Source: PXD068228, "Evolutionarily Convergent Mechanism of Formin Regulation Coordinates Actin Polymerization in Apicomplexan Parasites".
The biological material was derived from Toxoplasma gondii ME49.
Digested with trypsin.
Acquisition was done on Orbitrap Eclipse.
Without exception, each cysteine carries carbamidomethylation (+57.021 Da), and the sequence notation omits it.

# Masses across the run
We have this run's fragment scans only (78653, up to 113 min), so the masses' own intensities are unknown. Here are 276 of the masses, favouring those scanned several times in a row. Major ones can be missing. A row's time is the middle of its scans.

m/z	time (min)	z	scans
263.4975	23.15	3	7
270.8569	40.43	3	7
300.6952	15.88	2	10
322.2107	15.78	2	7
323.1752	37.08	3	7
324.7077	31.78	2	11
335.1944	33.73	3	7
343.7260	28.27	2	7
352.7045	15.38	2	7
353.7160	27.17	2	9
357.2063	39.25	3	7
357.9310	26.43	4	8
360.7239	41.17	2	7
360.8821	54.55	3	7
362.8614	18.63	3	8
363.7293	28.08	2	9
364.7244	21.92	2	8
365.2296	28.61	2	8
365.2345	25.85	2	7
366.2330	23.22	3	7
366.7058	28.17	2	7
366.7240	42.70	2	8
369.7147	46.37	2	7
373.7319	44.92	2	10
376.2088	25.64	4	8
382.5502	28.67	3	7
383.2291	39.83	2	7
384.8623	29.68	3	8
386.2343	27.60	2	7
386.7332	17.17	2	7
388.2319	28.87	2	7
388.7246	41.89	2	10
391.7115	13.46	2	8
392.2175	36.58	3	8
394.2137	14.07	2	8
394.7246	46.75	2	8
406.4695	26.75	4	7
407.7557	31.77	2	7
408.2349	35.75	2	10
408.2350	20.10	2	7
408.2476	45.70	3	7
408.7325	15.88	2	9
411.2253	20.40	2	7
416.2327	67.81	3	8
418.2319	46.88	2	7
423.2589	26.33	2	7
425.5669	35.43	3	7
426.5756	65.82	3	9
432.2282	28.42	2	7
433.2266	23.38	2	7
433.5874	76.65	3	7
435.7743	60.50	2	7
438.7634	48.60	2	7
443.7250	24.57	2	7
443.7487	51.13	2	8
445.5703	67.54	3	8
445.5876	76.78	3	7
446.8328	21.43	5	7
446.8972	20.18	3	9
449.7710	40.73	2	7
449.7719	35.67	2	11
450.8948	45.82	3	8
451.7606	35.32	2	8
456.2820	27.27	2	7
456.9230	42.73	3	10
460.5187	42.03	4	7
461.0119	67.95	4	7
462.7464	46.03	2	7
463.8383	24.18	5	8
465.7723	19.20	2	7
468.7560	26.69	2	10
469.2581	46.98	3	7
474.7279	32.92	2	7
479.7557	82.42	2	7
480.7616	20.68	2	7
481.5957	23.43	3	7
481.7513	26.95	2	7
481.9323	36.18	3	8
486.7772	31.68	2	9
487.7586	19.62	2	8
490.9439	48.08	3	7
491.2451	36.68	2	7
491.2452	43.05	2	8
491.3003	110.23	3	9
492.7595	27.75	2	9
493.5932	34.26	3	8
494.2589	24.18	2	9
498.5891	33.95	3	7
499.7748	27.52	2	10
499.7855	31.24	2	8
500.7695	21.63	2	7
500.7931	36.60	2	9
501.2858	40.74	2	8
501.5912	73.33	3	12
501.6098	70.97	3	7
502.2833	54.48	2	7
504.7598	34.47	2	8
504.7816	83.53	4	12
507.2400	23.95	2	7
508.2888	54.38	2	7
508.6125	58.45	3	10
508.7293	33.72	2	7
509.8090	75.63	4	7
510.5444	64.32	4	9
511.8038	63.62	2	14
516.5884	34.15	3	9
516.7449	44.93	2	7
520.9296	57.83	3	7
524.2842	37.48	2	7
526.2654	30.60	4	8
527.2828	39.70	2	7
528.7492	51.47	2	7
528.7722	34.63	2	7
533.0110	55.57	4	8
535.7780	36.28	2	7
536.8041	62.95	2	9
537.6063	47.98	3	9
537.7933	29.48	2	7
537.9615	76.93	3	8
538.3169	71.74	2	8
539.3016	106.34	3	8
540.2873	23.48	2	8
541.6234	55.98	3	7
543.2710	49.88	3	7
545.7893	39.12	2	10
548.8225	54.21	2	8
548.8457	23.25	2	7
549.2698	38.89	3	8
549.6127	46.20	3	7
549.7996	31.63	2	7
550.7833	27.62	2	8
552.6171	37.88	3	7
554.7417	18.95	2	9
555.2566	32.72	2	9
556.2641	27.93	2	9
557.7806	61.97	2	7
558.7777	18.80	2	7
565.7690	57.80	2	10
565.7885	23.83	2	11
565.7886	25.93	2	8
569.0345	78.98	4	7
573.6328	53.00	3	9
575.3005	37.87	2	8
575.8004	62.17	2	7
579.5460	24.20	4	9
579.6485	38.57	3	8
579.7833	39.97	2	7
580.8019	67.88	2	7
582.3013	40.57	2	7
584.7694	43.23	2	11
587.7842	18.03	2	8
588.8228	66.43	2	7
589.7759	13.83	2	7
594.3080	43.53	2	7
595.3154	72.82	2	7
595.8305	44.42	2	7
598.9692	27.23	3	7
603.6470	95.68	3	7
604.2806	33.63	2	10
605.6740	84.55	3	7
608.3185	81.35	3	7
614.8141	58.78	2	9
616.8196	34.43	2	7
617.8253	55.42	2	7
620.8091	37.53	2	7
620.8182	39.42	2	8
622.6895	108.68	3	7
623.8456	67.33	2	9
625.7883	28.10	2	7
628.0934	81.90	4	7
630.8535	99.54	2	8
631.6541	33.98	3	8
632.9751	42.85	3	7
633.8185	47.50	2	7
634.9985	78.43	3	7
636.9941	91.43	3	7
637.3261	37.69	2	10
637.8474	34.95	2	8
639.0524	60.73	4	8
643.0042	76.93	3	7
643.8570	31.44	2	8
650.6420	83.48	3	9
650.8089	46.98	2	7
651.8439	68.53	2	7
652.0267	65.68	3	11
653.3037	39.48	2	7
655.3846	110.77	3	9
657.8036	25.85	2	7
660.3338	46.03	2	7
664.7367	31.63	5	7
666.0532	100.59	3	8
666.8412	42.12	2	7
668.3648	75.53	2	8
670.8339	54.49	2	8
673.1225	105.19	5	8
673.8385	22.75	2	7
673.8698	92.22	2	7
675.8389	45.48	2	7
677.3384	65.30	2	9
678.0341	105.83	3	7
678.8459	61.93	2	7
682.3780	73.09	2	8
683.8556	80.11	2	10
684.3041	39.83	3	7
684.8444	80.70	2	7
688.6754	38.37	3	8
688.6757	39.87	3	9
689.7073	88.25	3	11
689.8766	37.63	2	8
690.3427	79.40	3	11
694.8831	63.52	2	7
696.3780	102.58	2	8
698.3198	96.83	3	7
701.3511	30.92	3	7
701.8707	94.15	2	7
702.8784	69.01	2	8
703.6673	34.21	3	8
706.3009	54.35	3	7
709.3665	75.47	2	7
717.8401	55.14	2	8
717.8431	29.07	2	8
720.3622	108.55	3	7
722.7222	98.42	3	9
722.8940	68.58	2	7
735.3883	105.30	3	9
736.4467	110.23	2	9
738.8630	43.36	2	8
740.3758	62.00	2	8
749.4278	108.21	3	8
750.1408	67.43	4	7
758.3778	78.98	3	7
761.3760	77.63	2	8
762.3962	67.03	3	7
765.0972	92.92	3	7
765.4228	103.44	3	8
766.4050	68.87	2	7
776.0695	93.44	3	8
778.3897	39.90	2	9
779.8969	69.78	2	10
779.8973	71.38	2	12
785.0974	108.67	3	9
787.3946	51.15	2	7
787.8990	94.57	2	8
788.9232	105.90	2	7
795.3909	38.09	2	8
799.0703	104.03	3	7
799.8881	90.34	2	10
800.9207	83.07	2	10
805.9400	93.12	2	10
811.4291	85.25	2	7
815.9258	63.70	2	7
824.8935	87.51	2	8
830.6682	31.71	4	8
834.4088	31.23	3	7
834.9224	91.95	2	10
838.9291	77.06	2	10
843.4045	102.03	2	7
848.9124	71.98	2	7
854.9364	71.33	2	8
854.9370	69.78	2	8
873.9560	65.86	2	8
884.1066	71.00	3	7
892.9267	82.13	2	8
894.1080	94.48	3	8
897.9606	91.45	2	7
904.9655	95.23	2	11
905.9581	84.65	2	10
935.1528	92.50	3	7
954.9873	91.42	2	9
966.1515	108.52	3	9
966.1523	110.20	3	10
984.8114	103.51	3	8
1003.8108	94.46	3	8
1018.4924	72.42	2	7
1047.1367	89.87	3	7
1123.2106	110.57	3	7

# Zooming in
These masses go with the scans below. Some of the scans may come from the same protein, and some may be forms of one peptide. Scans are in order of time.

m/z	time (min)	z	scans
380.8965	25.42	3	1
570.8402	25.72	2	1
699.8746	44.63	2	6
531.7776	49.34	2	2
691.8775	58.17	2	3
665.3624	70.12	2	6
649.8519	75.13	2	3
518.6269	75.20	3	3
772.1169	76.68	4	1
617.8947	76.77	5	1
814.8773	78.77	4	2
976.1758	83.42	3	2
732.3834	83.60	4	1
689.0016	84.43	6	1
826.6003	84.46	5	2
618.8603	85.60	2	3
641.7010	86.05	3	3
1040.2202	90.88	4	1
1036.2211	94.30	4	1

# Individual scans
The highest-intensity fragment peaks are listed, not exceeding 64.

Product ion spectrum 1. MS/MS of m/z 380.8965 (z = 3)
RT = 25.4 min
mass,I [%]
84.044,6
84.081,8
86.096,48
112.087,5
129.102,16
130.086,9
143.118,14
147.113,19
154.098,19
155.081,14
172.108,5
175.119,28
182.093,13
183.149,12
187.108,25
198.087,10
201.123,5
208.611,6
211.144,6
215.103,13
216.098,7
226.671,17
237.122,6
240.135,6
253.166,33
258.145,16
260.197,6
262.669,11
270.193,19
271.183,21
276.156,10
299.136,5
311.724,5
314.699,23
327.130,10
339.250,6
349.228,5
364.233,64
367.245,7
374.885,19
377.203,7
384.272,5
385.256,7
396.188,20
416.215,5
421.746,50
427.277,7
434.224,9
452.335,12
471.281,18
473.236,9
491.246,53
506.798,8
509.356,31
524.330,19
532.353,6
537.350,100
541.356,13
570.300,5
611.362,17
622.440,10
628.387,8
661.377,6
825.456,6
Peak identities:
147.113 y1
276.156 y2
377.203 y3
434.224 y4
491.246 y5
270.193 b2
367.245 b3
537.350 b5
129.102 y1-H2O
130.086 y1-NH3
258.145 y2-H2O
416.215 y4-H2O
208.611 y4-H2O++
473.236 y5-H2O
237.122 y5-H2O++
253.166 b2-NH3
175.119 b3-H2O++
339.250 a3
509.356 a5
198.087 int(GGT-H2O)
216.098 int(GGT)
84.044 imm(E-H2O)
84.081 imm(K-NH3)
86.096 imm(L/I)
112.087 imm(R-NH3)
Best match: LRPIGIGGTEK, probability 99%
From: Rhoptry kinase family protein ROP26 (Incomplete catalytic triad) (ROP26, A0A125YSW0)

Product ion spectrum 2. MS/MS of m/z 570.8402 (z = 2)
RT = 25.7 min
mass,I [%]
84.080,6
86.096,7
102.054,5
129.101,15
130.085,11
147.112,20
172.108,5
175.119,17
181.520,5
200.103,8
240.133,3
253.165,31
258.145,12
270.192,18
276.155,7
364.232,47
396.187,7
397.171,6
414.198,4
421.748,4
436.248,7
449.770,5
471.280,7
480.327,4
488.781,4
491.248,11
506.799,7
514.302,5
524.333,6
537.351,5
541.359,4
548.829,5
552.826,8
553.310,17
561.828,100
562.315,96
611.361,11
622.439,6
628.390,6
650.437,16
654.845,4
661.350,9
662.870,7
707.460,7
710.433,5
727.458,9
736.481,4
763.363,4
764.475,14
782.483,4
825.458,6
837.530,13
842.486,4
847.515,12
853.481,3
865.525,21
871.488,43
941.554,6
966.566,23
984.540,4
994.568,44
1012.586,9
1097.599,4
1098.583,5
The same neutral mass as scan 1, at another charge and at about the same time. Shared peaks include that scan's b2, b5, y1, y2 and y5.
Peak identities:
147.112 y1
276.155 y2
491.248 y5
661.350 y7
871.488 y9
436.248 y9++
514.302 y10++
270.192 b2
480.327 b4
537.351 b5
650.437 b6
707.460 b7
764.475 b8
865.525 b9
994.568 b10
129.101 y1-H2O
130.085 y1-NH3
258.145 y2-H2O
853.481 y9-H2O
253.165 b2-NH3
847.515 b9-H2O
488.781 b10-H2O++
622.439 a6
736.481 a8
837.530 a9
561.828 prec-H2O++
84.080 imm(K-NH3)
86.096 imm(L/I)
102.054 imm(E)
Best match: LRPIGIGGTEK, probability 99%
From: Rhoptry kinase family protein ROP26 (Incomplete catalytic triad) (ROP26, A0A125YSW0)

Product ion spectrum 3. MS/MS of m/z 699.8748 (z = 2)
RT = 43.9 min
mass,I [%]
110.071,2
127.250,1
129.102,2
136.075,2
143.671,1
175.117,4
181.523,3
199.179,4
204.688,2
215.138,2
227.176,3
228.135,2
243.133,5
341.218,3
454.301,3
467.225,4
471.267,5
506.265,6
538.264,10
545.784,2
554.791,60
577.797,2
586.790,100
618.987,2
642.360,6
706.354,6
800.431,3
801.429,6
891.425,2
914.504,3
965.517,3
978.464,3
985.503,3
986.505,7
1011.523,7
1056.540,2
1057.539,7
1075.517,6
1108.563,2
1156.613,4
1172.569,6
Peak identities:
175.117 y1
706.354 y6
891.425 y8
978.464 y9
1075.517 y10
538.264 y10++
1172.569 y11
586.790 y11++
227.176 b2
642.360 y6-CH4SO
1011.523 y10-CH4SO
506.265 y10-CH4SO++
554.791 y11-CH4SO++
199.179 a2
467.225 int(PPSGQ)
Best match: LIPPSGQPSLSM(ox)R, probability 99%
From: Rhoptry kinase family protein ROP26 (Incomplete catalytic triad) (ROP26, A0A125YSW0)

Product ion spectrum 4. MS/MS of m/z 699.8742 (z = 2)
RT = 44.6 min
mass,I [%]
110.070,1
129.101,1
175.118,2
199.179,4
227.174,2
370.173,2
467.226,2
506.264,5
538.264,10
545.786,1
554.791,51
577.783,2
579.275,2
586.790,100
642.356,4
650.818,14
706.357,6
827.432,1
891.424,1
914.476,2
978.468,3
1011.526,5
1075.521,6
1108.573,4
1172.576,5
The same precursor as scan 3. The peaks in common include that scan's y1, y6, y8, y9, y10, y10++, y11 and y11++.
Peak identities:
175.118 y1
706.357 y6
891.424 y8
978.468 y9
1075.521 y10
538.264 y10++
1172.576 y11
586.790 y11++
227.174 b2
642.356 y6-CH4SO
827.432 y8-CH4SO
1011.526 y10-CH4SO
506.264 y10-CH4SO++
1108.573 y11-CH4SO
554.791 y11-CH4SO++
577.783 y11-H2O++
199.179 a2
370.173 int(PSGQ)
467.226 int(PPSGQ)
Best match: LIPPSGQPSLSM(ox)R, probability 99%
From: Rhoptry kinase family protein ROP26 (Incomplete catalytic triad) (ROP26, A0A125YSW0)

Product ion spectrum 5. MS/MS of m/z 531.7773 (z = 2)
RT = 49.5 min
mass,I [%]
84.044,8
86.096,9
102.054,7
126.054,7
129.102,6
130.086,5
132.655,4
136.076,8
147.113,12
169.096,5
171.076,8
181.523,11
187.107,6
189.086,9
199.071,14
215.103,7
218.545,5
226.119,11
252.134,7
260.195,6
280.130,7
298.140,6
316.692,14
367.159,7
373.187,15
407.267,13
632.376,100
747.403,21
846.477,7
Peak identities:
147.113 y1
260.195 y2
407.267 y3
632.376 y5
316.692 y5++
747.403 y6
846.477 y7
129.102 y1-H2O
130.086 y1-NH3
199.071 b2-H2O
298.140 b3-H2O
102.054 a1
189.086 a2
169.096 int(SV-H2O)
187.107 int(SV)
215.103 int(VD)
226.119 int(PQ)
373.187 int(PQF)
84.044 imm(E-H2O)
86.096 imm(L/I)
Best match: ESVDPQFLK, probability 99%
From: Rhoptry kinase family protein ROP26 (Incomplete catalytic triad) (ROP26, A0A125YSW0)

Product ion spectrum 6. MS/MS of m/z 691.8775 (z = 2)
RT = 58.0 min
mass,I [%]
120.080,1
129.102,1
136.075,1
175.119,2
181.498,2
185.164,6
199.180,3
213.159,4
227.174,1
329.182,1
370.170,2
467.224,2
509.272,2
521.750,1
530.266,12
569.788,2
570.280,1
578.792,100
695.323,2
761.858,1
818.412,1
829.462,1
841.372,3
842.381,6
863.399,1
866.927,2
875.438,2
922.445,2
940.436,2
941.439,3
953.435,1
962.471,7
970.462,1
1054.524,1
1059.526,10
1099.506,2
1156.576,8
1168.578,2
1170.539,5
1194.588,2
Against scan 4, the neutral mass is about 15.99 Da lighter. The peaks in common include scan 4's b2 and y1. Shifted by that mass, divided by the ion's charge: scan 4's y8 to 875.438, y9 to 962.471, y10 to 1059.526, y10++ to 530.266, y11 to 1156.576.
Peak identities:
175.119 y1
818.412 y7
875.438 y8
962.471 y9
1059.526 y10
530.266 y10++
1156.576 y11
578.792 y11++
227.174 b2
521.750 y10-NH3++
569.788 y11-H2O++
570.280 y11-NH3++
199.180 a2
370.170 int(PSGQ)
467.224 int(PPSGQ)
Best match: LIPPSGQPSLSMR, probability 99%
From: Rhoptry kinase family protein ROP26 (Incomplete catalytic triad) (ROP26, A0A125YSW0)

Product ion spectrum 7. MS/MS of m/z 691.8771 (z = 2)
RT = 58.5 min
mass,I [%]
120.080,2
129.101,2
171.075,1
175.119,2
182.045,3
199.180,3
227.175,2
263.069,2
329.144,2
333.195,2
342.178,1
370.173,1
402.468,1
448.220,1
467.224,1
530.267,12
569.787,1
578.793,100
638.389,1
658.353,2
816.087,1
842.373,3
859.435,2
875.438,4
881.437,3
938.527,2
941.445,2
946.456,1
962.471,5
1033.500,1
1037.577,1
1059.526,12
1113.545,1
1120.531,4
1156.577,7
The same precursor as scan 6. Shared peaks include scan 6's b2, y1, y8, y9, y10, y10++, y11 and y11++.
Peak identities:
175.119 y1
875.438 y8
962.471 y9
1059.526 y10
530.267 y10++
1156.577 y11
578.793 y11++
227.175 b2
569.787 y11-H2O++
199.180 a2
370.173 int(PSGQ)
467.224 int(PPSGQ)
Best match: LIPPSGQPSLSMR, probability 90%
From: Rhoptry kinase family protein ROP26 (Incomplete catalytic triad) (ROP26, A0A125YSW0)
Looks chimeric with: DM(ox)SSSSNPLDWK, charge 2, m/z 691.80; its peaks: b2 263.069, y2 333.195, y3 448.220, y5 658.353, y7 859.435, y8 946.456, y9 1033.500, y10 1120.531

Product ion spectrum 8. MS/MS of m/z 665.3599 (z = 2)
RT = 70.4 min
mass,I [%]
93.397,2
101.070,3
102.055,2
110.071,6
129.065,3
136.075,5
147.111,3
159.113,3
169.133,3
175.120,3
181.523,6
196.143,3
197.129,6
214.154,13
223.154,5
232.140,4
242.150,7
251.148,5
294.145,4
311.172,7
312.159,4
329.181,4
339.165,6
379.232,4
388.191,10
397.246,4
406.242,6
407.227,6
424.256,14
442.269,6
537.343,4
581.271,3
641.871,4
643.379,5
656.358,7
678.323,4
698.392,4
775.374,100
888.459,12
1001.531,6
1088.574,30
Peak identities:
175.120 y1
232.140 y2
581.271 y5
678.323 y6
775.374 y7
388.191 y7++
888.459 y8
1001.531 y9
1088.574 y10
242.150 b2
329.181 b3
442.269 b4
311.172 b3-H2O
312.159 b3-NH3
424.256 b4-H2O
537.343 b5-H2O
101.070 a1
214.154 a2
656.358 prec-H2O++
102.055 imm(E)
136.075 imm(Y)
Best match: QISLIPPGYEGR, probability 99%
From: Rhoptry kinase family protein ROP26 (Incomplete catalytic triad) (ROP26, A0A125YSW0)

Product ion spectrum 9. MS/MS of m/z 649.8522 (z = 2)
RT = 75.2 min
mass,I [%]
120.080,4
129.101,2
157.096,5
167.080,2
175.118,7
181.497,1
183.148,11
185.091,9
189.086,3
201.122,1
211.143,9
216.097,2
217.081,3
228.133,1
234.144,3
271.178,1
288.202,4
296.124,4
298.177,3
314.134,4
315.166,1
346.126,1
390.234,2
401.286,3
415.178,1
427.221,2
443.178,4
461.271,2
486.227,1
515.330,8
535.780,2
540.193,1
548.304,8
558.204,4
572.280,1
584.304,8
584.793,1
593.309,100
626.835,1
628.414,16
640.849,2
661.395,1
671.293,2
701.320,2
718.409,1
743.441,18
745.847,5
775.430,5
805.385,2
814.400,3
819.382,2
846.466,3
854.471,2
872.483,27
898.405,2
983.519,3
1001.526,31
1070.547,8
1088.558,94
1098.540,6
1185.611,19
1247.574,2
Peak identities:
175.118 y1
288.202 y2
401.286 y3
515.330 y4
628.414 y5
743.441 y6
872.483 y7
1001.526 y8
1088.558 y9
1185.611 y10
593.309 y10++
211.143 b2
298.177 b3
427.221 b4
671.293 b6
898.405 b8
271.178 y2-NH3
854.471 y7-H2O
983.519 y8-H2O
1070.547 y9-H2O
535.780 y9-H2O++
584.304 y10-H2O++
584.793 y10-NH3++
183.148 a2
640.849 prec-H2O++
157.096 int(PS-CO)
167.080 int(PS-H2O)
185.091 int(PS)
189.086 int(SE-CO)
217.081 int(SE)
228.133 int(LN)
296.124 int(PSE-H2O)
314.134 int(PSE)
346.126 int(SEE)
443.178 int(PSEE)
558.204 int(PSEED)
Best match: LPSEEDLNLLR, probability 99%
From: Rhoptry kinase family protein ROP26 (Incomplete catalytic triad) (ROP26, A0A125YSW0)

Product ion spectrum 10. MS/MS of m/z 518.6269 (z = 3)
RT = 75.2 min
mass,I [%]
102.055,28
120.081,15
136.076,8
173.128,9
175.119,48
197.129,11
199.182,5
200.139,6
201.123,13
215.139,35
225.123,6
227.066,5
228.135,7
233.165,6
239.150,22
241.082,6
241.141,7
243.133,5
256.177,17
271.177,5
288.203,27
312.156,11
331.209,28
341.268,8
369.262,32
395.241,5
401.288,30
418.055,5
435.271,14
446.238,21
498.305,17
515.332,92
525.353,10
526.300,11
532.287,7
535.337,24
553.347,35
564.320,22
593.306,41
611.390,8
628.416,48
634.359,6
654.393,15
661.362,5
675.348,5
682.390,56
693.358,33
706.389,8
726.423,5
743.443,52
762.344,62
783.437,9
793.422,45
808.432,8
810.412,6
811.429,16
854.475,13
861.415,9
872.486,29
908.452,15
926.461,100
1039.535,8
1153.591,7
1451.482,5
Relative to scan 9, the neutral mass is about 255.17 Da heavier. The peaks in common include scan 9's y1, y2, y3, y4, y5, y6, y7 and y10++. Shifted by that mass: scan 9's b3 to 553.347 (b5 here), b4 to 682.390 (b6 here), b6 to 926.461 (b8 here), b8 to 1153.591 (b10 here).
Peak identities:
175.119 y1
288.203 y2
401.288 y3
515.332 y4
628.416 y5
743.443 y6
872.486 y7
593.306 y10++
256.177 b2
369.262 b3
553.347 b5
682.390 b6
811.429 b7
926.461 b8
1039.535 b9
1153.591 b10
271.177 y2-NH3
498.305 y4-NH3
611.390 y5-NH3
726.423 y6-NH3
854.475 y7-H2O
239.150 b2-NH3
120.081 b2-NH3++
535.337 b5-H2O
793.422 b7-H2O
908.452 b8-H2O
341.268 a3
525.353 a5
654.393 a6
783.437 a7
200.139 int(LN-CO)
228.135 int(LN)
102.055 imm(E)
Best match: VRLPSEEDLNLLR, probability 99%
From: Rhoptry kinase family protein ROP26 (Incomplete catalytic triad) (ROP26, A0A125YSW0)

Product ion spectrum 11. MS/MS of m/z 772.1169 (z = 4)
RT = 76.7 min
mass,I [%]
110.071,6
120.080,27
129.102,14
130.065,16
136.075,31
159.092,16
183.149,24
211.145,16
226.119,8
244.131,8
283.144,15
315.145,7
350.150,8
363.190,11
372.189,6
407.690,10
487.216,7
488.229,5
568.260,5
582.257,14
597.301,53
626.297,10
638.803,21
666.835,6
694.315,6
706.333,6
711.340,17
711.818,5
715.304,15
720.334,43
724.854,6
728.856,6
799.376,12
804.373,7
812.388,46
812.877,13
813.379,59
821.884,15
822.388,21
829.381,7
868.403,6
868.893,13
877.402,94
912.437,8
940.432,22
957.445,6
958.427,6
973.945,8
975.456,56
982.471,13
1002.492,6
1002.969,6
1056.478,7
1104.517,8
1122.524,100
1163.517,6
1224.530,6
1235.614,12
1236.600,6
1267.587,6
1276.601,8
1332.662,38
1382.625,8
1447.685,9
Peak identities:
363.190 y3
597.301 y5
711.340 y6
812.388 y7
975.456 y8
488.229 y8++
1122.524 y9
1235.614 y10
1332.662 y11
666.835 y11++
244.131 b2
372.189 b3
487.216 b4
715.304 b7
407.690 b8++
1163.517 b11
582.257 b11++
1276.601 b12
638.803 b12++
720.334 b13++
813.379 b14++
877.402 b15++
982.471 b17++
129.102 y1-H2O
694.315 y6-NH3
957.445 y8-H2O
958.427 y8-NH3
1104.517 y9-H2O
226.119 b2-H2O
711.818 b13-NH3++
804.373 b14-H2O++
868.403 b15-H2O++
868.893 b15-NH3++
183.149 int(PL-CO)
211.145 int(PL)
315.145 int(WQ)
350.150 int(YW)
626.297 int(PDHIY)
110.071 imm(H)
120.080 imm(F)
136.075 imm(Y)
159.092 imm(W)
Best match: DKQDGGNVPDHIYWQPLFYTNPHSEK, probability 98%
From: Rhoptry kinase family protein ROP26 (Incomplete catalytic triad) (ROP26, A0A125YSW0)

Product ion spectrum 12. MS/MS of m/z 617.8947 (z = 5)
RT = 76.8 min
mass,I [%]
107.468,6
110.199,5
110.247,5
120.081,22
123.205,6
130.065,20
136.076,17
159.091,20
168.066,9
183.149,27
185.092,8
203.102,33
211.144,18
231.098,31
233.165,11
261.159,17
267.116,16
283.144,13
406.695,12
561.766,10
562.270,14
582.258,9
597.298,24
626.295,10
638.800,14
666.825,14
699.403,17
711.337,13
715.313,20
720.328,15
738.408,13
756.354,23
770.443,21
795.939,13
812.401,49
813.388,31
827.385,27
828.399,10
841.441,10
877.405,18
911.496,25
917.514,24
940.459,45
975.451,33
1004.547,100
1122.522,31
Same neutral mass as scan 11, in a different charge state and at about the same time. The peaks in common include scan 11's b13++, b15++, y5, y6, y7, y8, y9 and y11++.
Peak identities:
597.298 y5
711.337 y6
812.401 y7
406.695 y7++
975.451 y8
1122.522 y9
561.766 y9++
666.825 y11++
715.313 b7
582.258 b11++
638.800 b12++
720.328 b13++
877.405 b15++
626.295 int(PDHIY)
120.081 imm(F)
136.076 imm(Y)
159.091 imm(W)
562.270 y9++ isotope
Best match: DKQDGGNVPDHIYWQPLFYTNPHSEK, probability 90%
From: Rhoptry kinase family protein ROP26 (Incomplete catalytic triad) (ROP26, A0A125YSW0)
Looks chimeric with: TESFALYIYK, charge 2, m/z 617.82; its peaks: b2 231.098, y5 699.403, y6 770.443, y7 917.514, y8 1004.547

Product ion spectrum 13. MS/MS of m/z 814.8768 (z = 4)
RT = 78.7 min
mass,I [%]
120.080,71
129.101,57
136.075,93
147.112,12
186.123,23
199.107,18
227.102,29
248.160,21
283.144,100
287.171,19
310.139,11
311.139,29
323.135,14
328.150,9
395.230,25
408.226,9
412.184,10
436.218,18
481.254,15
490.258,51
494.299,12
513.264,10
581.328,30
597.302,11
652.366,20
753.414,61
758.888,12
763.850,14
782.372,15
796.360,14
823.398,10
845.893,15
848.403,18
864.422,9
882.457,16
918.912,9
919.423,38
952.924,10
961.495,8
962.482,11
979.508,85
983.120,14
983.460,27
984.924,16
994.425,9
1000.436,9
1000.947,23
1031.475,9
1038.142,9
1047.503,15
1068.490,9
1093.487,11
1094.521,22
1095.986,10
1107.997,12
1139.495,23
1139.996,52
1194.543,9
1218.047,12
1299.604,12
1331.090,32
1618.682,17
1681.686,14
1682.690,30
Peak identities:
147.112 y1
248.160 y2
395.230 y3
494.299 y4
581.328 y5
652.366 y6
753.414 y7
882.457 y8
979.508 y9
490.258 y9++
1094.521 y10
311.139 b2
412.184 b3
597.302 b5
823.398 b7
918.912 b16++
1000.436 b17++
1139.495 b19++
129.101 y1-H2O
961.495 y9-H2O
962.482 y9-NH3
481.254 y9-H2O++
283.144 a2
186.123 int(GK)
199.107 int(PE-CO)
227.102 int(PE)
287.171 int(TGK)
310.139 int(PET-H2O)
328.150 int(PET)
120.080 imm(F)
136.075 imm(Y)
1139.996 b19++ isotope
Best match: FYTGKPEPFEEAGHVM(ox)YYDPETASVFTK, probability 99%
From: Rhoptry kinase family protein ROP26 (Incomplete catalytic triad) (ROP26, A0A125YSW0)

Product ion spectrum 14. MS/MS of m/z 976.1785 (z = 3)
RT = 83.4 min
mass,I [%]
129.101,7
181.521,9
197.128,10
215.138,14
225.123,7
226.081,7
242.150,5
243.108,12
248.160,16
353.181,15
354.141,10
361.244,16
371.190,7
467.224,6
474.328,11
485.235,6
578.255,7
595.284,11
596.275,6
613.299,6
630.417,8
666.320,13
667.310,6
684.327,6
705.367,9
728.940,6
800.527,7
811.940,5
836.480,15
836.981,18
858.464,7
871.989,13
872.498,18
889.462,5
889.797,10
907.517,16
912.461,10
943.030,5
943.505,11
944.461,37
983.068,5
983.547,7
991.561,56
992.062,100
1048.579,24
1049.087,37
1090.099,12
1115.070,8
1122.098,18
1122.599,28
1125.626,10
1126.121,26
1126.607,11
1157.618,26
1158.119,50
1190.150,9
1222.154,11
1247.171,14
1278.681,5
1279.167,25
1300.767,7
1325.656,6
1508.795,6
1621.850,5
Peak identities:
248.160 y2
361.244 y3
474.328 y4
630.417 y6
800.527 y8
1300.767 y13
728.940 y14++
836.480 y16++
871.989 y17++
907.517 y18++
943.030 y19++
991.561 y20++
1048.579 y21++
1122.098 y22++
1157.618 y23++
1278.681 y25++
371.190 b3
485.235 b4
613.299 b5
684.327 b6
129.101 y1-H2O
1090.099 y22-CH4SO++
1125.626 y23-CH4SO++
225.123 b2-H2O
353.181 b3-H2O
467.224 b4-H2O
595.284 b5-H2O
596.275 b5-NH3
666.320 b6-H2O
667.310 b6-NH3
215.138 a2
242.150 int(AGL)
836.981 y16++ isotope
872.498 y17++ isotope
992.062 y20++ isotope
1049.087 y21++ isotope
1122.599 y22++ isotope
1126.121 y23-CH4SO++ isotope
1158.119 y23++ isotope
Best match: ELQNQAM(ox)NPAAASQRPNFAAGLGVILTK, probability 99%
From: Rhoptry kinase family protein ROP26 (Incomplete catalytic triad) (ROP26, A0A125YSW0)

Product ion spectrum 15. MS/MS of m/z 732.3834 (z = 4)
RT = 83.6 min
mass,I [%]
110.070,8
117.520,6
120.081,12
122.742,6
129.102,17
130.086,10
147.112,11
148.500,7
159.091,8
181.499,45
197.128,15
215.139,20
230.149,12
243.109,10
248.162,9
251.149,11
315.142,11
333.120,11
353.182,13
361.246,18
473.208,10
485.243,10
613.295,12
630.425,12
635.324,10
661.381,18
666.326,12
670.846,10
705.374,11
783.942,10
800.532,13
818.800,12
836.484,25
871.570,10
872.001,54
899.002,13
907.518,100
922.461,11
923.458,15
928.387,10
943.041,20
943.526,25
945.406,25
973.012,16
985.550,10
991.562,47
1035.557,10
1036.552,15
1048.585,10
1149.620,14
The same neutral mass as scan 14, at another charge and at about the same time. Recurring here: scan 14's y6, y8, y16++, y17++, y18++, y19++, y20++ and y21++.
Peak identities:
147.112 y1
248.162 y2
361.246 y3
630.425 y6
800.532 y8
871.570 y9
836.484 y16++
872.001 y17++
907.518 y18++
943.041 y19++
991.562 y20++
661.381 y20+++
1048.585 y21++
485.243 b4
613.295 b5
945.406 b8
129.102 y1-H2O
130.086 y1-NH3
230.149 y2-H2O
899.002 y18-NH3++
353.182 b3-H2O
666.326 b6-H2O
928.387 b8-NH3
215.139 a2
243.109 int(QN)
120.081 imm(F)
Best match: ELQNQAM(ox)NPAAASQRPNFAAGLGVILTK, probability 99%
From: Rhoptry kinase family protein ROP26 (Incomplete catalytic triad) (ROP26, A0A125YSW0)

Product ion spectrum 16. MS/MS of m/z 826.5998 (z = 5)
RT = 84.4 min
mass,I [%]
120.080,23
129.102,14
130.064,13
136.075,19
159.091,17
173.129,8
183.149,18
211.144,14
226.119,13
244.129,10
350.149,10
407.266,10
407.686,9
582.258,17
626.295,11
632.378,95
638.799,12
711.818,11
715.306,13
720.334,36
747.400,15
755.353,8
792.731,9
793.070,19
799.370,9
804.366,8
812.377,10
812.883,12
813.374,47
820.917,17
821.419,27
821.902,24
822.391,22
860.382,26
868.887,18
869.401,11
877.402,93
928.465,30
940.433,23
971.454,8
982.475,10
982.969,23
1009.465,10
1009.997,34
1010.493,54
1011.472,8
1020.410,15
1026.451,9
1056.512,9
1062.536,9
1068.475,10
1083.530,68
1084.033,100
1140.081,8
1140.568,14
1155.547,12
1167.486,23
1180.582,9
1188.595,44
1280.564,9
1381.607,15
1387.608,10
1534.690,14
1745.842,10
Relative to scan 11, this peptide measures about 1043.52 Da heavier. Recurring here: that scan's b7, b8++, b11++, b12++, b13++, b14++, b15++ and b17++. Moved by the same mass, divided by the ion's charge: that scan's y8++ to 1009.997 (y17++ here), y11++ to 1188.595 (y20++ here).
Peak identities:
407.266 y3
632.378 y5
747.400 y6
1062.536 y9
820.917 y14++
928.465 y16++
1009.997 y17++
1083.530 y18++
1140.081 y19++
1188.595 y20++
792.731 y20+++
244.129 b2
715.306 b7
407.686 b8++
1026.451 b10
582.258 b11++
638.799 b12++
720.334 b13++
813.374 b14++
877.402 b15++
982.475 b17++
129.102 y1-H2O
226.119 b2-H2O
711.818 b13-NH3++
804.366 b14-H2O++
868.887 b15-NH3++
183.149 int(PL-CO)
211.144 int(PL)
350.149 int(YW)
626.295 int(PDHIY)
812.377 int(PDHIYW)
120.080 imm(F)
136.075 imm(Y)
159.091 imm(W)
793.070 y20+++ isotope
821.419 y14++ isotope
1010.493 y17++ isotope
1084.033 y18++ isotope
Best match: DKQDGGNVPDHIYWQPLFYTNPHSEKESVDPQFLK, probability 99%
From: Rhoptry kinase family protein ROP26 (Incomplete catalytic triad) (ROP26, A0A125YSW0)

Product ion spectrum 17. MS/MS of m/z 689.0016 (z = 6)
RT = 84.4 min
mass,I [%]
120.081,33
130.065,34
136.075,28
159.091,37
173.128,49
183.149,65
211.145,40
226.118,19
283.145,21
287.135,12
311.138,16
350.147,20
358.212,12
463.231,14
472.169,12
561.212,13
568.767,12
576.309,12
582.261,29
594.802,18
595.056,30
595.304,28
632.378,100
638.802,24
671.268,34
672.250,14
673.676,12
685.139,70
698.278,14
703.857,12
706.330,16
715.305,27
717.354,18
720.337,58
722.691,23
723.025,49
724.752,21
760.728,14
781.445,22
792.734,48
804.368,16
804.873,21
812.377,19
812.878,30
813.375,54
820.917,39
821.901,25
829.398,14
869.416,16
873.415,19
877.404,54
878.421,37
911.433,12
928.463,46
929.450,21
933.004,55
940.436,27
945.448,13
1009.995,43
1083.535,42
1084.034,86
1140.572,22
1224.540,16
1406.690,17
Same neutral mass as scan 16, in a different charge state and at about the same time. The peaks in common include scan 16's b14++, b15++, y5, y14++, y16++, y17++, y18++ and y20+++.
Peak identities:
632.378 y5
1406.690 y12
703.857 y12++
820.917 y14++
928.463 y16++
1009.995 y17++
673.676 y17+++
1083.535 y18++
722.691 y18+++
792.734 y20+++
715.305 b7
911.433 b9
582.261 b11++
638.802 b12++
720.337 b13++
813.375 b14++
877.404 b15++
869.416 y15-NH3++
226.118 b2-H2O
698.278 b7-NH3
804.368 b14-H2O++
804.873 b14-NH3++
183.149 int(PL-CO)
211.145 int(PL)
283.145 int(FY-CO)
311.138 int(FY)
350.147 int(PDH)
358.212 int(PLF)
463.231 int(PDHI)
812.377 int(PDHIYW)
120.081 imm(F)
136.075 imm(Y)
159.091 imm(W)
723.025 y18+++ isotope
1084.034 y18++ isotope
Best match: DKQDGGNVPDHIYWQPLFYTNPHSEKESVDPQFLK, probability 90%
From: Rhoptry kinase family protein ROP26 (Incomplete catalytic triad) (ROP26, A0A125YSW0)

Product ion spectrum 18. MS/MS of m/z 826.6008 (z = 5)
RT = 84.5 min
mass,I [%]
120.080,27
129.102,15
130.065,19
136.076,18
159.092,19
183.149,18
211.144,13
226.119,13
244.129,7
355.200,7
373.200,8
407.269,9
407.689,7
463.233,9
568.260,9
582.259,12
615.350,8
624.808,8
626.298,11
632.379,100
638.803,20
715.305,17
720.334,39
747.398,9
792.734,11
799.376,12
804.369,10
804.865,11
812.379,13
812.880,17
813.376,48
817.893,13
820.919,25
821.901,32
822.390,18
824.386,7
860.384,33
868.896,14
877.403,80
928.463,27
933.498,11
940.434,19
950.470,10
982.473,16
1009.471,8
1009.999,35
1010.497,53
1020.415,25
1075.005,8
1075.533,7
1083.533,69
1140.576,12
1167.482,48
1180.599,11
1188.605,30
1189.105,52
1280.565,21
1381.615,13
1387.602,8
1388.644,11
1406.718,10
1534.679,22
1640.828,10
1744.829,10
Same neutral mass as scan 17, in a different charge state and at about the same time. Shared peaks include that scan's b15++, y5, y12, y14++, y16++, y17++, y18++ and y20+++.
Peak identities:
407.269 y3
632.379 y5
747.398 y6
933.498 y8
1406.718 y12
1640.828 y14
820.919 y14++
928.463 y16++
1009.999 y17++
1083.533 y18++
1188.605 y20++
792.734 y20+++
244.129 b2
715.305 b7
407.689 b8++
582.259 b11++
638.803 b12++
720.334 b13++
813.376 b14++
877.403 b15++
982.473 b17++
129.102 y1-H2O
615.350 y5-NH3
226.119 b2-H2O
804.369 b14-H2O++
804.865 b14-NH3++
868.896 b15-NH3++
183.149 int(PL-CO)
211.144 int(PL)
463.233 int(IYW)
626.298 int(PDHIY)
812.379 int(PDHIYW)
120.080 imm(F)
136.076 imm(Y)
159.092 imm(W)
1010.497 y17++ isotope
1189.105 y20++ isotope
Best match: DKQDGGNVPDHIYWQPLFYTNPHSEKESVDPQFLK, probability 99%
From: Rhoptry kinase family protein ROP26 (Incomplete catalytic triad) (ROP26, A0A125YSW0)

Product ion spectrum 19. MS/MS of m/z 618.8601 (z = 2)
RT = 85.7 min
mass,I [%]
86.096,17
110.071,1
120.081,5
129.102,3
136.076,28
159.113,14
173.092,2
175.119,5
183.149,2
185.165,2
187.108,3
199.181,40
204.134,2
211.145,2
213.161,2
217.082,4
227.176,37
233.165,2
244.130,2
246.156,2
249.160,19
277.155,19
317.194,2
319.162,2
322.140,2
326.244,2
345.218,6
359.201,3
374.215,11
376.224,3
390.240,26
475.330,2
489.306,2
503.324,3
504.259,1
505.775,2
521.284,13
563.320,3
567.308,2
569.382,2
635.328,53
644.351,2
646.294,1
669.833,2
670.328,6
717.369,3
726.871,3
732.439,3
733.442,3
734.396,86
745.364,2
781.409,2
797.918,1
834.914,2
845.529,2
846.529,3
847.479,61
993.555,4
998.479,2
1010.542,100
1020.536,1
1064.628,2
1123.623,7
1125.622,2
Peak identities:
175.119 y1
246.156 y2
317.194 y3
374.215 y4
521.284 y5
635.328 y6
734.396 y7
847.479 y8
1010.542 y9
505.775 y9++
1123.623 y10
227.176 b2
390.240 b3
503.324 b4
504.259 y5-NH3
717.369 y7-NH3
199.181 a2
475.330 a4
185.165 int(LV-CO)
213.161 int(LV)
249.160 int(LY-CO)
277.155 int(LY)
376.224 int(YLV)
489.306 int(LYLV)
86.096 imm(L/I)
120.081 imm(F)
136.076 imm(Y)
Best match: LLYLVNFGAAR, probability 99%
From: Rhoptry kinase family protein ROP26 (Incomplete catalytic triad) (ROP26, A0A125YSW0)
Looks chimeric with: TAAFLYPIIAR, charge 2, m/z 618.36; its peaks: b2 173.092, b3 244.130, y5 569.382, y6 732.439, y7 845.529

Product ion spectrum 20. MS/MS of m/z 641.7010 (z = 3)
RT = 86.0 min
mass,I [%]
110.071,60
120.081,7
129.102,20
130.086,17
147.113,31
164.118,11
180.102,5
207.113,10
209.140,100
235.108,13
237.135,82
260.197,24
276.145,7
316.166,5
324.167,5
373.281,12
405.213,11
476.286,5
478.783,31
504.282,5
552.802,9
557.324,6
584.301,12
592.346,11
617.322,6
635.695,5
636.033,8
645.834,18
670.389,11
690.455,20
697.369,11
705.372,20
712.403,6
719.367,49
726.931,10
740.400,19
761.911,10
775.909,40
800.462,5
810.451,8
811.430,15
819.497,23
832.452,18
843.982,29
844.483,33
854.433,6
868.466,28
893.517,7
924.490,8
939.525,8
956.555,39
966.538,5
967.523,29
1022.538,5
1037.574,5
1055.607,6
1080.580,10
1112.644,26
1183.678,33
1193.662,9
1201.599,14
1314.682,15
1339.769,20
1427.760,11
Peak identities:
147.113 y1
260.197 y2
373.281 y3
690.455 y6
819.497 y7
956.555 y8
478.783 y8++
1112.644 y10
1183.678 y11
592.346 y11++
1339.769 y13
670.389 y13++
726.931 y14++
800.462 y15++
843.982 y16++
893.517 y17++
237.135 b2
324.167 b3
868.466 b9
552.802 b11++
617.322 b12++
645.834 b13++
719.367 b14++
775.909 b15++
832.452 b16++
129.102 y1-H2O
130.086 y1-NH3
939.525 y8-NH3
209.140 a2
635.695 prec-H2O+++
207.113 int(SF-CO)
235.108 int(SF)
405.213 int(SFLG)
110.071 imm(H)
120.081 imm(F)
636.033 prec-H2O+++ isotope
844.483 y16++ isotope
Best match: HVSFLGVAGVHEGFILLK, probability 99%
From: Rhoptry kinase family protein ROP26 (Incomplete catalytic triad) (ROP26, A0A125YSW0)

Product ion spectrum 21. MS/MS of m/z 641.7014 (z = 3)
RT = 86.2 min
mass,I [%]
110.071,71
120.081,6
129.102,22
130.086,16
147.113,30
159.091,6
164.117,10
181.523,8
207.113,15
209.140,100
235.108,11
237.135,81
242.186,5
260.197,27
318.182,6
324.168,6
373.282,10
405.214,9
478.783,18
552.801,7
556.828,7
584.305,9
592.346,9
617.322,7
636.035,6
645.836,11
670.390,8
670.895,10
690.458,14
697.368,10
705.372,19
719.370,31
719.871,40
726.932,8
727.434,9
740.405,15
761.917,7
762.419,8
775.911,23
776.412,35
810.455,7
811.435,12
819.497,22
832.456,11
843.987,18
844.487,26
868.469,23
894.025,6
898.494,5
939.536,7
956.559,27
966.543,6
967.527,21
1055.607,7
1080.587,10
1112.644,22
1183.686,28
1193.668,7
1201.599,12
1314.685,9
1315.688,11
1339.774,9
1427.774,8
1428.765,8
The same precursor as scan 20 and at about the same time. Recurring here: that scan's y8++, y10, y11, y11++, y13, y13++, y14++ and y16++.
Peak identities:
147.113 y1
260.197 y2
373.282 y3
690.458 y6
819.497 y7
956.559 y8
478.783 y8++
1112.644 y10
556.828 y10++
1183.686 y11
592.346 y11++
1339.774 y13
670.390 y13++
726.932 y14++
843.987 y16++
237.135 b2
324.168 b3
740.405 b7
868.469 b9
967.527 b10
552.801 b11++
617.322 b12++
645.836 b13++
719.370 b14++
775.911 b15++
832.456 b16++
129.102 y1-H2O
130.086 y1-NH3
242.186 y2-H2O
939.536 y8-NH3
209.140 a2
207.113 int(SF-CO)
235.108 int(SF)
318.182 int(FLG)
405.214 int(SFLG)
110.071 imm(H)
120.081 imm(F)
670.895 y13++ isotope
719.871 b14++ isotope
727.434 y14++ isotope
776.412 b15++ isotope
844.487 y16++ isotope
Best match: HVSFLGVAGVHEGFILLK, probability 99%
From: Rhoptry kinase family protein ROP26 (Incomplete catalytic triad) (ROP26, A0A125YSW0)

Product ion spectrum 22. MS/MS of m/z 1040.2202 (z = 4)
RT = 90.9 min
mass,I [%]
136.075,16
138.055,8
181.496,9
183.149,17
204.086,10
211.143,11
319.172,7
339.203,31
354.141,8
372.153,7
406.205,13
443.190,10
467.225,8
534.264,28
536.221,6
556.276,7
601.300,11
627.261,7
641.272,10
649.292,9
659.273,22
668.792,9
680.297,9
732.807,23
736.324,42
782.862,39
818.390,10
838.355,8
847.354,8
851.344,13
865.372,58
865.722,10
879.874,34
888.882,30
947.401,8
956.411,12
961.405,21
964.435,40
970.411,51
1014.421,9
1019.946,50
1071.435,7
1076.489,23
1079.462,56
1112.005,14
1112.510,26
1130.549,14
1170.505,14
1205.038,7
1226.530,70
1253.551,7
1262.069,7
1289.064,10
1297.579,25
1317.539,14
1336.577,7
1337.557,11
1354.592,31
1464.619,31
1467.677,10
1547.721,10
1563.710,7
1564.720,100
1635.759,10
Peak identities:
319.172 y3
406.205 y4
534.264 y5
649.292 y6
736.324 y7
865.372 y8
964.435 y9
1079.462 y10
1226.530 y11
1354.592 y12
1467.677 y13
1564.720 y14
782.862 y14++
1635.759 y15
818.390 y15++
354.141 b3
467.225 b4
627.261 b5
851.344 b7
1014.421 b8
1071.435 b9
536.221 b9++
1170.505 b10
1317.539 b11
659.273 b11++
1464.619 b12
732.807 b12++
838.355 b15++
888.882 b16++
970.411 b17++
1019.946 b18++
680.297 b18+++
1076.489 b19++
1112.005 b20++
1205.038 b22++
1262.069 b23++
1297.579 b24++
847.354 y8-H2O
947.401 y9-NH3
1336.577 y12-H2O
1337.557 y12-NH3
668.792 y12-H2O++
879.874 b16-H2O++
961.405 b17-H2O++
1253.551 b23-NH3++
1289.064 b24-NH3++
183.149 int(PL-CO)
211.143 int(PL)
339.203 int(PLQ)
372.153 int(AADN)
601.300 int(PLQFD)
136.075 imm(Y)
1112.510 b20++ isotope
Best match: SEHLCSHYGVM(ox)FPGGTYVLAADNAPLQFDVESDQSGSR, probability 99%
From: Rhoptry kinase family protein ROP26 (Incomplete catalytic triad) (ROP26, A0A125YSW0)

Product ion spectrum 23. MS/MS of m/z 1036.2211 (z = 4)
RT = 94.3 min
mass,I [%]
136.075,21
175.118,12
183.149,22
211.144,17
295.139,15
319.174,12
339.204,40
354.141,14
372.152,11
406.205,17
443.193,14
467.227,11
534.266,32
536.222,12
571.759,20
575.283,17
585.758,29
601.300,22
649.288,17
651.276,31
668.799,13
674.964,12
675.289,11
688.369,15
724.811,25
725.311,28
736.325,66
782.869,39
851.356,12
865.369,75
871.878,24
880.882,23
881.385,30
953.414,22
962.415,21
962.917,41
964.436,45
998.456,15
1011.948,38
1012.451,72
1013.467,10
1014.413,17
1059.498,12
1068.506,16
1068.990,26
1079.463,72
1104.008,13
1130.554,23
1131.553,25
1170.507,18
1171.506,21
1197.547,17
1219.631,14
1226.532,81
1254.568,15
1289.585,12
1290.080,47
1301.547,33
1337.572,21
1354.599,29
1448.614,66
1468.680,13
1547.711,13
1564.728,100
Against scan 22, the neutral mass is about 16.00 Da lighter. Recurring here: that scan's y7, y8, y9, y10, y11, y12, y14 and y14++. Moved by the same mass, divided by the ion's charge: that scan's b11 to 1301.547, b11++ to 651.276, b12 to 1448.614, b12++ to 724.811, b16++ to 880.882.
Peak identities:
175.118 y1
319.174 y3
406.205 y4
534.266 y5
649.288 y6
736.325 y7
865.369 y8
964.436 y9
1079.463 y10
1226.532 y11
1354.599 y12
1564.728 y14
782.869 y14++
354.141 b3
467.227 b4
851.356 b7
1014.413 b8
536.222 b9++
1170.507 b10
585.758 b10++
1301.547 b11
651.276 b11++
1448.614 b12
724.811 b12++
880.882 b16++
962.415 b17++
1011.948 b18++
674.964 b18+++
1104.008 b20++
1289.585 b24++
1337.572 y12-NH3
668.799 y12-H2O++
1547.711 y14-NH3
871.878 b16-H2O++
953.414 b17-H2O++
183.149 int(PL-CO)
211.144 int(PL)
339.204 int(PLQ)
372.152 int(AADN)
575.283 int(PGGTYV)
601.300 int(PLQFD)
136.075 imm(Y)
725.311 b12++ isotope
881.385 b16++ isotope
962.917 b17++ isotope
1012.451 b18++ isotope
1171.506 b10 isotope
Best match: SEHLCSHYGVMFPGGTYVLAADNAPLQFDVESDQSGSR, probability 99%
From: Rhoptry kinase family protein ROP26 (Incomplete catalytic triad) (ROP26, A0A125YSW0)

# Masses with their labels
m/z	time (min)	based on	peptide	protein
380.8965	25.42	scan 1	LRPIGIGGTEK	ROP26
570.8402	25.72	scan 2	LRPIGIGGTEK	ROP26
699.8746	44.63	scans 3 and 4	LIPPSGQPSLSM(ox)R	ROP26
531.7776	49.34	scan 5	ESVDPQFLK	ROP26
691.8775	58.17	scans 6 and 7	LIPPSGQPSLSMR	ROP26
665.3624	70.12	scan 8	QISLIPPGYEGR	ROP26
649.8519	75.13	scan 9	LPSEEDLNLLR	ROP26
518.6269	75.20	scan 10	VRLPSEEDLNLLR	ROP26
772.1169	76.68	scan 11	DKQDGGNVPDHIYWQPLFYTNPHSEK	ROP26
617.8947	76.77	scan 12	DKQDGGNVPDHIYWQPLFYTNPHSEK	ROP26
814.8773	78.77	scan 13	FYTGKPEPFEEAGHVM(ox)YYDPETASVFTK	ROP26
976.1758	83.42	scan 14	ELQNQAM(ox)NPAAASQRPNFAAGLGVILTK	ROP26
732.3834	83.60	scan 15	ELQNQAM(ox)NPAAASQRPNFAAGLGVILTK	ROP26
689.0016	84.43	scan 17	DKQDGGNVPDHIYWQPLFYTNPHSEKESVDPQFLK	ROP26
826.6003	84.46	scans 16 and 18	DKQDGGNVPDHIYWQPLFYTNPHSEKESVDPQFLK	ROP26
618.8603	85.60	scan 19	LLYLVNFGAAR	ROP26
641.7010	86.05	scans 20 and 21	HVSFLGVAGVHEGFILLK	ROP26
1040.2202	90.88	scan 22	SEHLCSHYGVM(ox)FPGGTYVLAADNAPLQFDVESDQSGSR	ROP26
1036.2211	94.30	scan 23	SEHLCSHYGVMFPGGTYVLAADNAPLQFDVESDQSGSR	ROP26

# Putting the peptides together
- Scans 1, 2, 3, 4, 5, 6, 7, 8, 9, 10, 11, 12, 13, 14, 15, 16, 17, 18, 19, 20, 21, 22 and 23: 13 peptides of Rhoptry kinase family protein ROP26 (Incomplete catalytic triad) (ROP26, A0A125YSW0). These scans cover residues 22-49, 55-67, 76-117, 120-154, 164-213 and 287-325 of its 435 residues.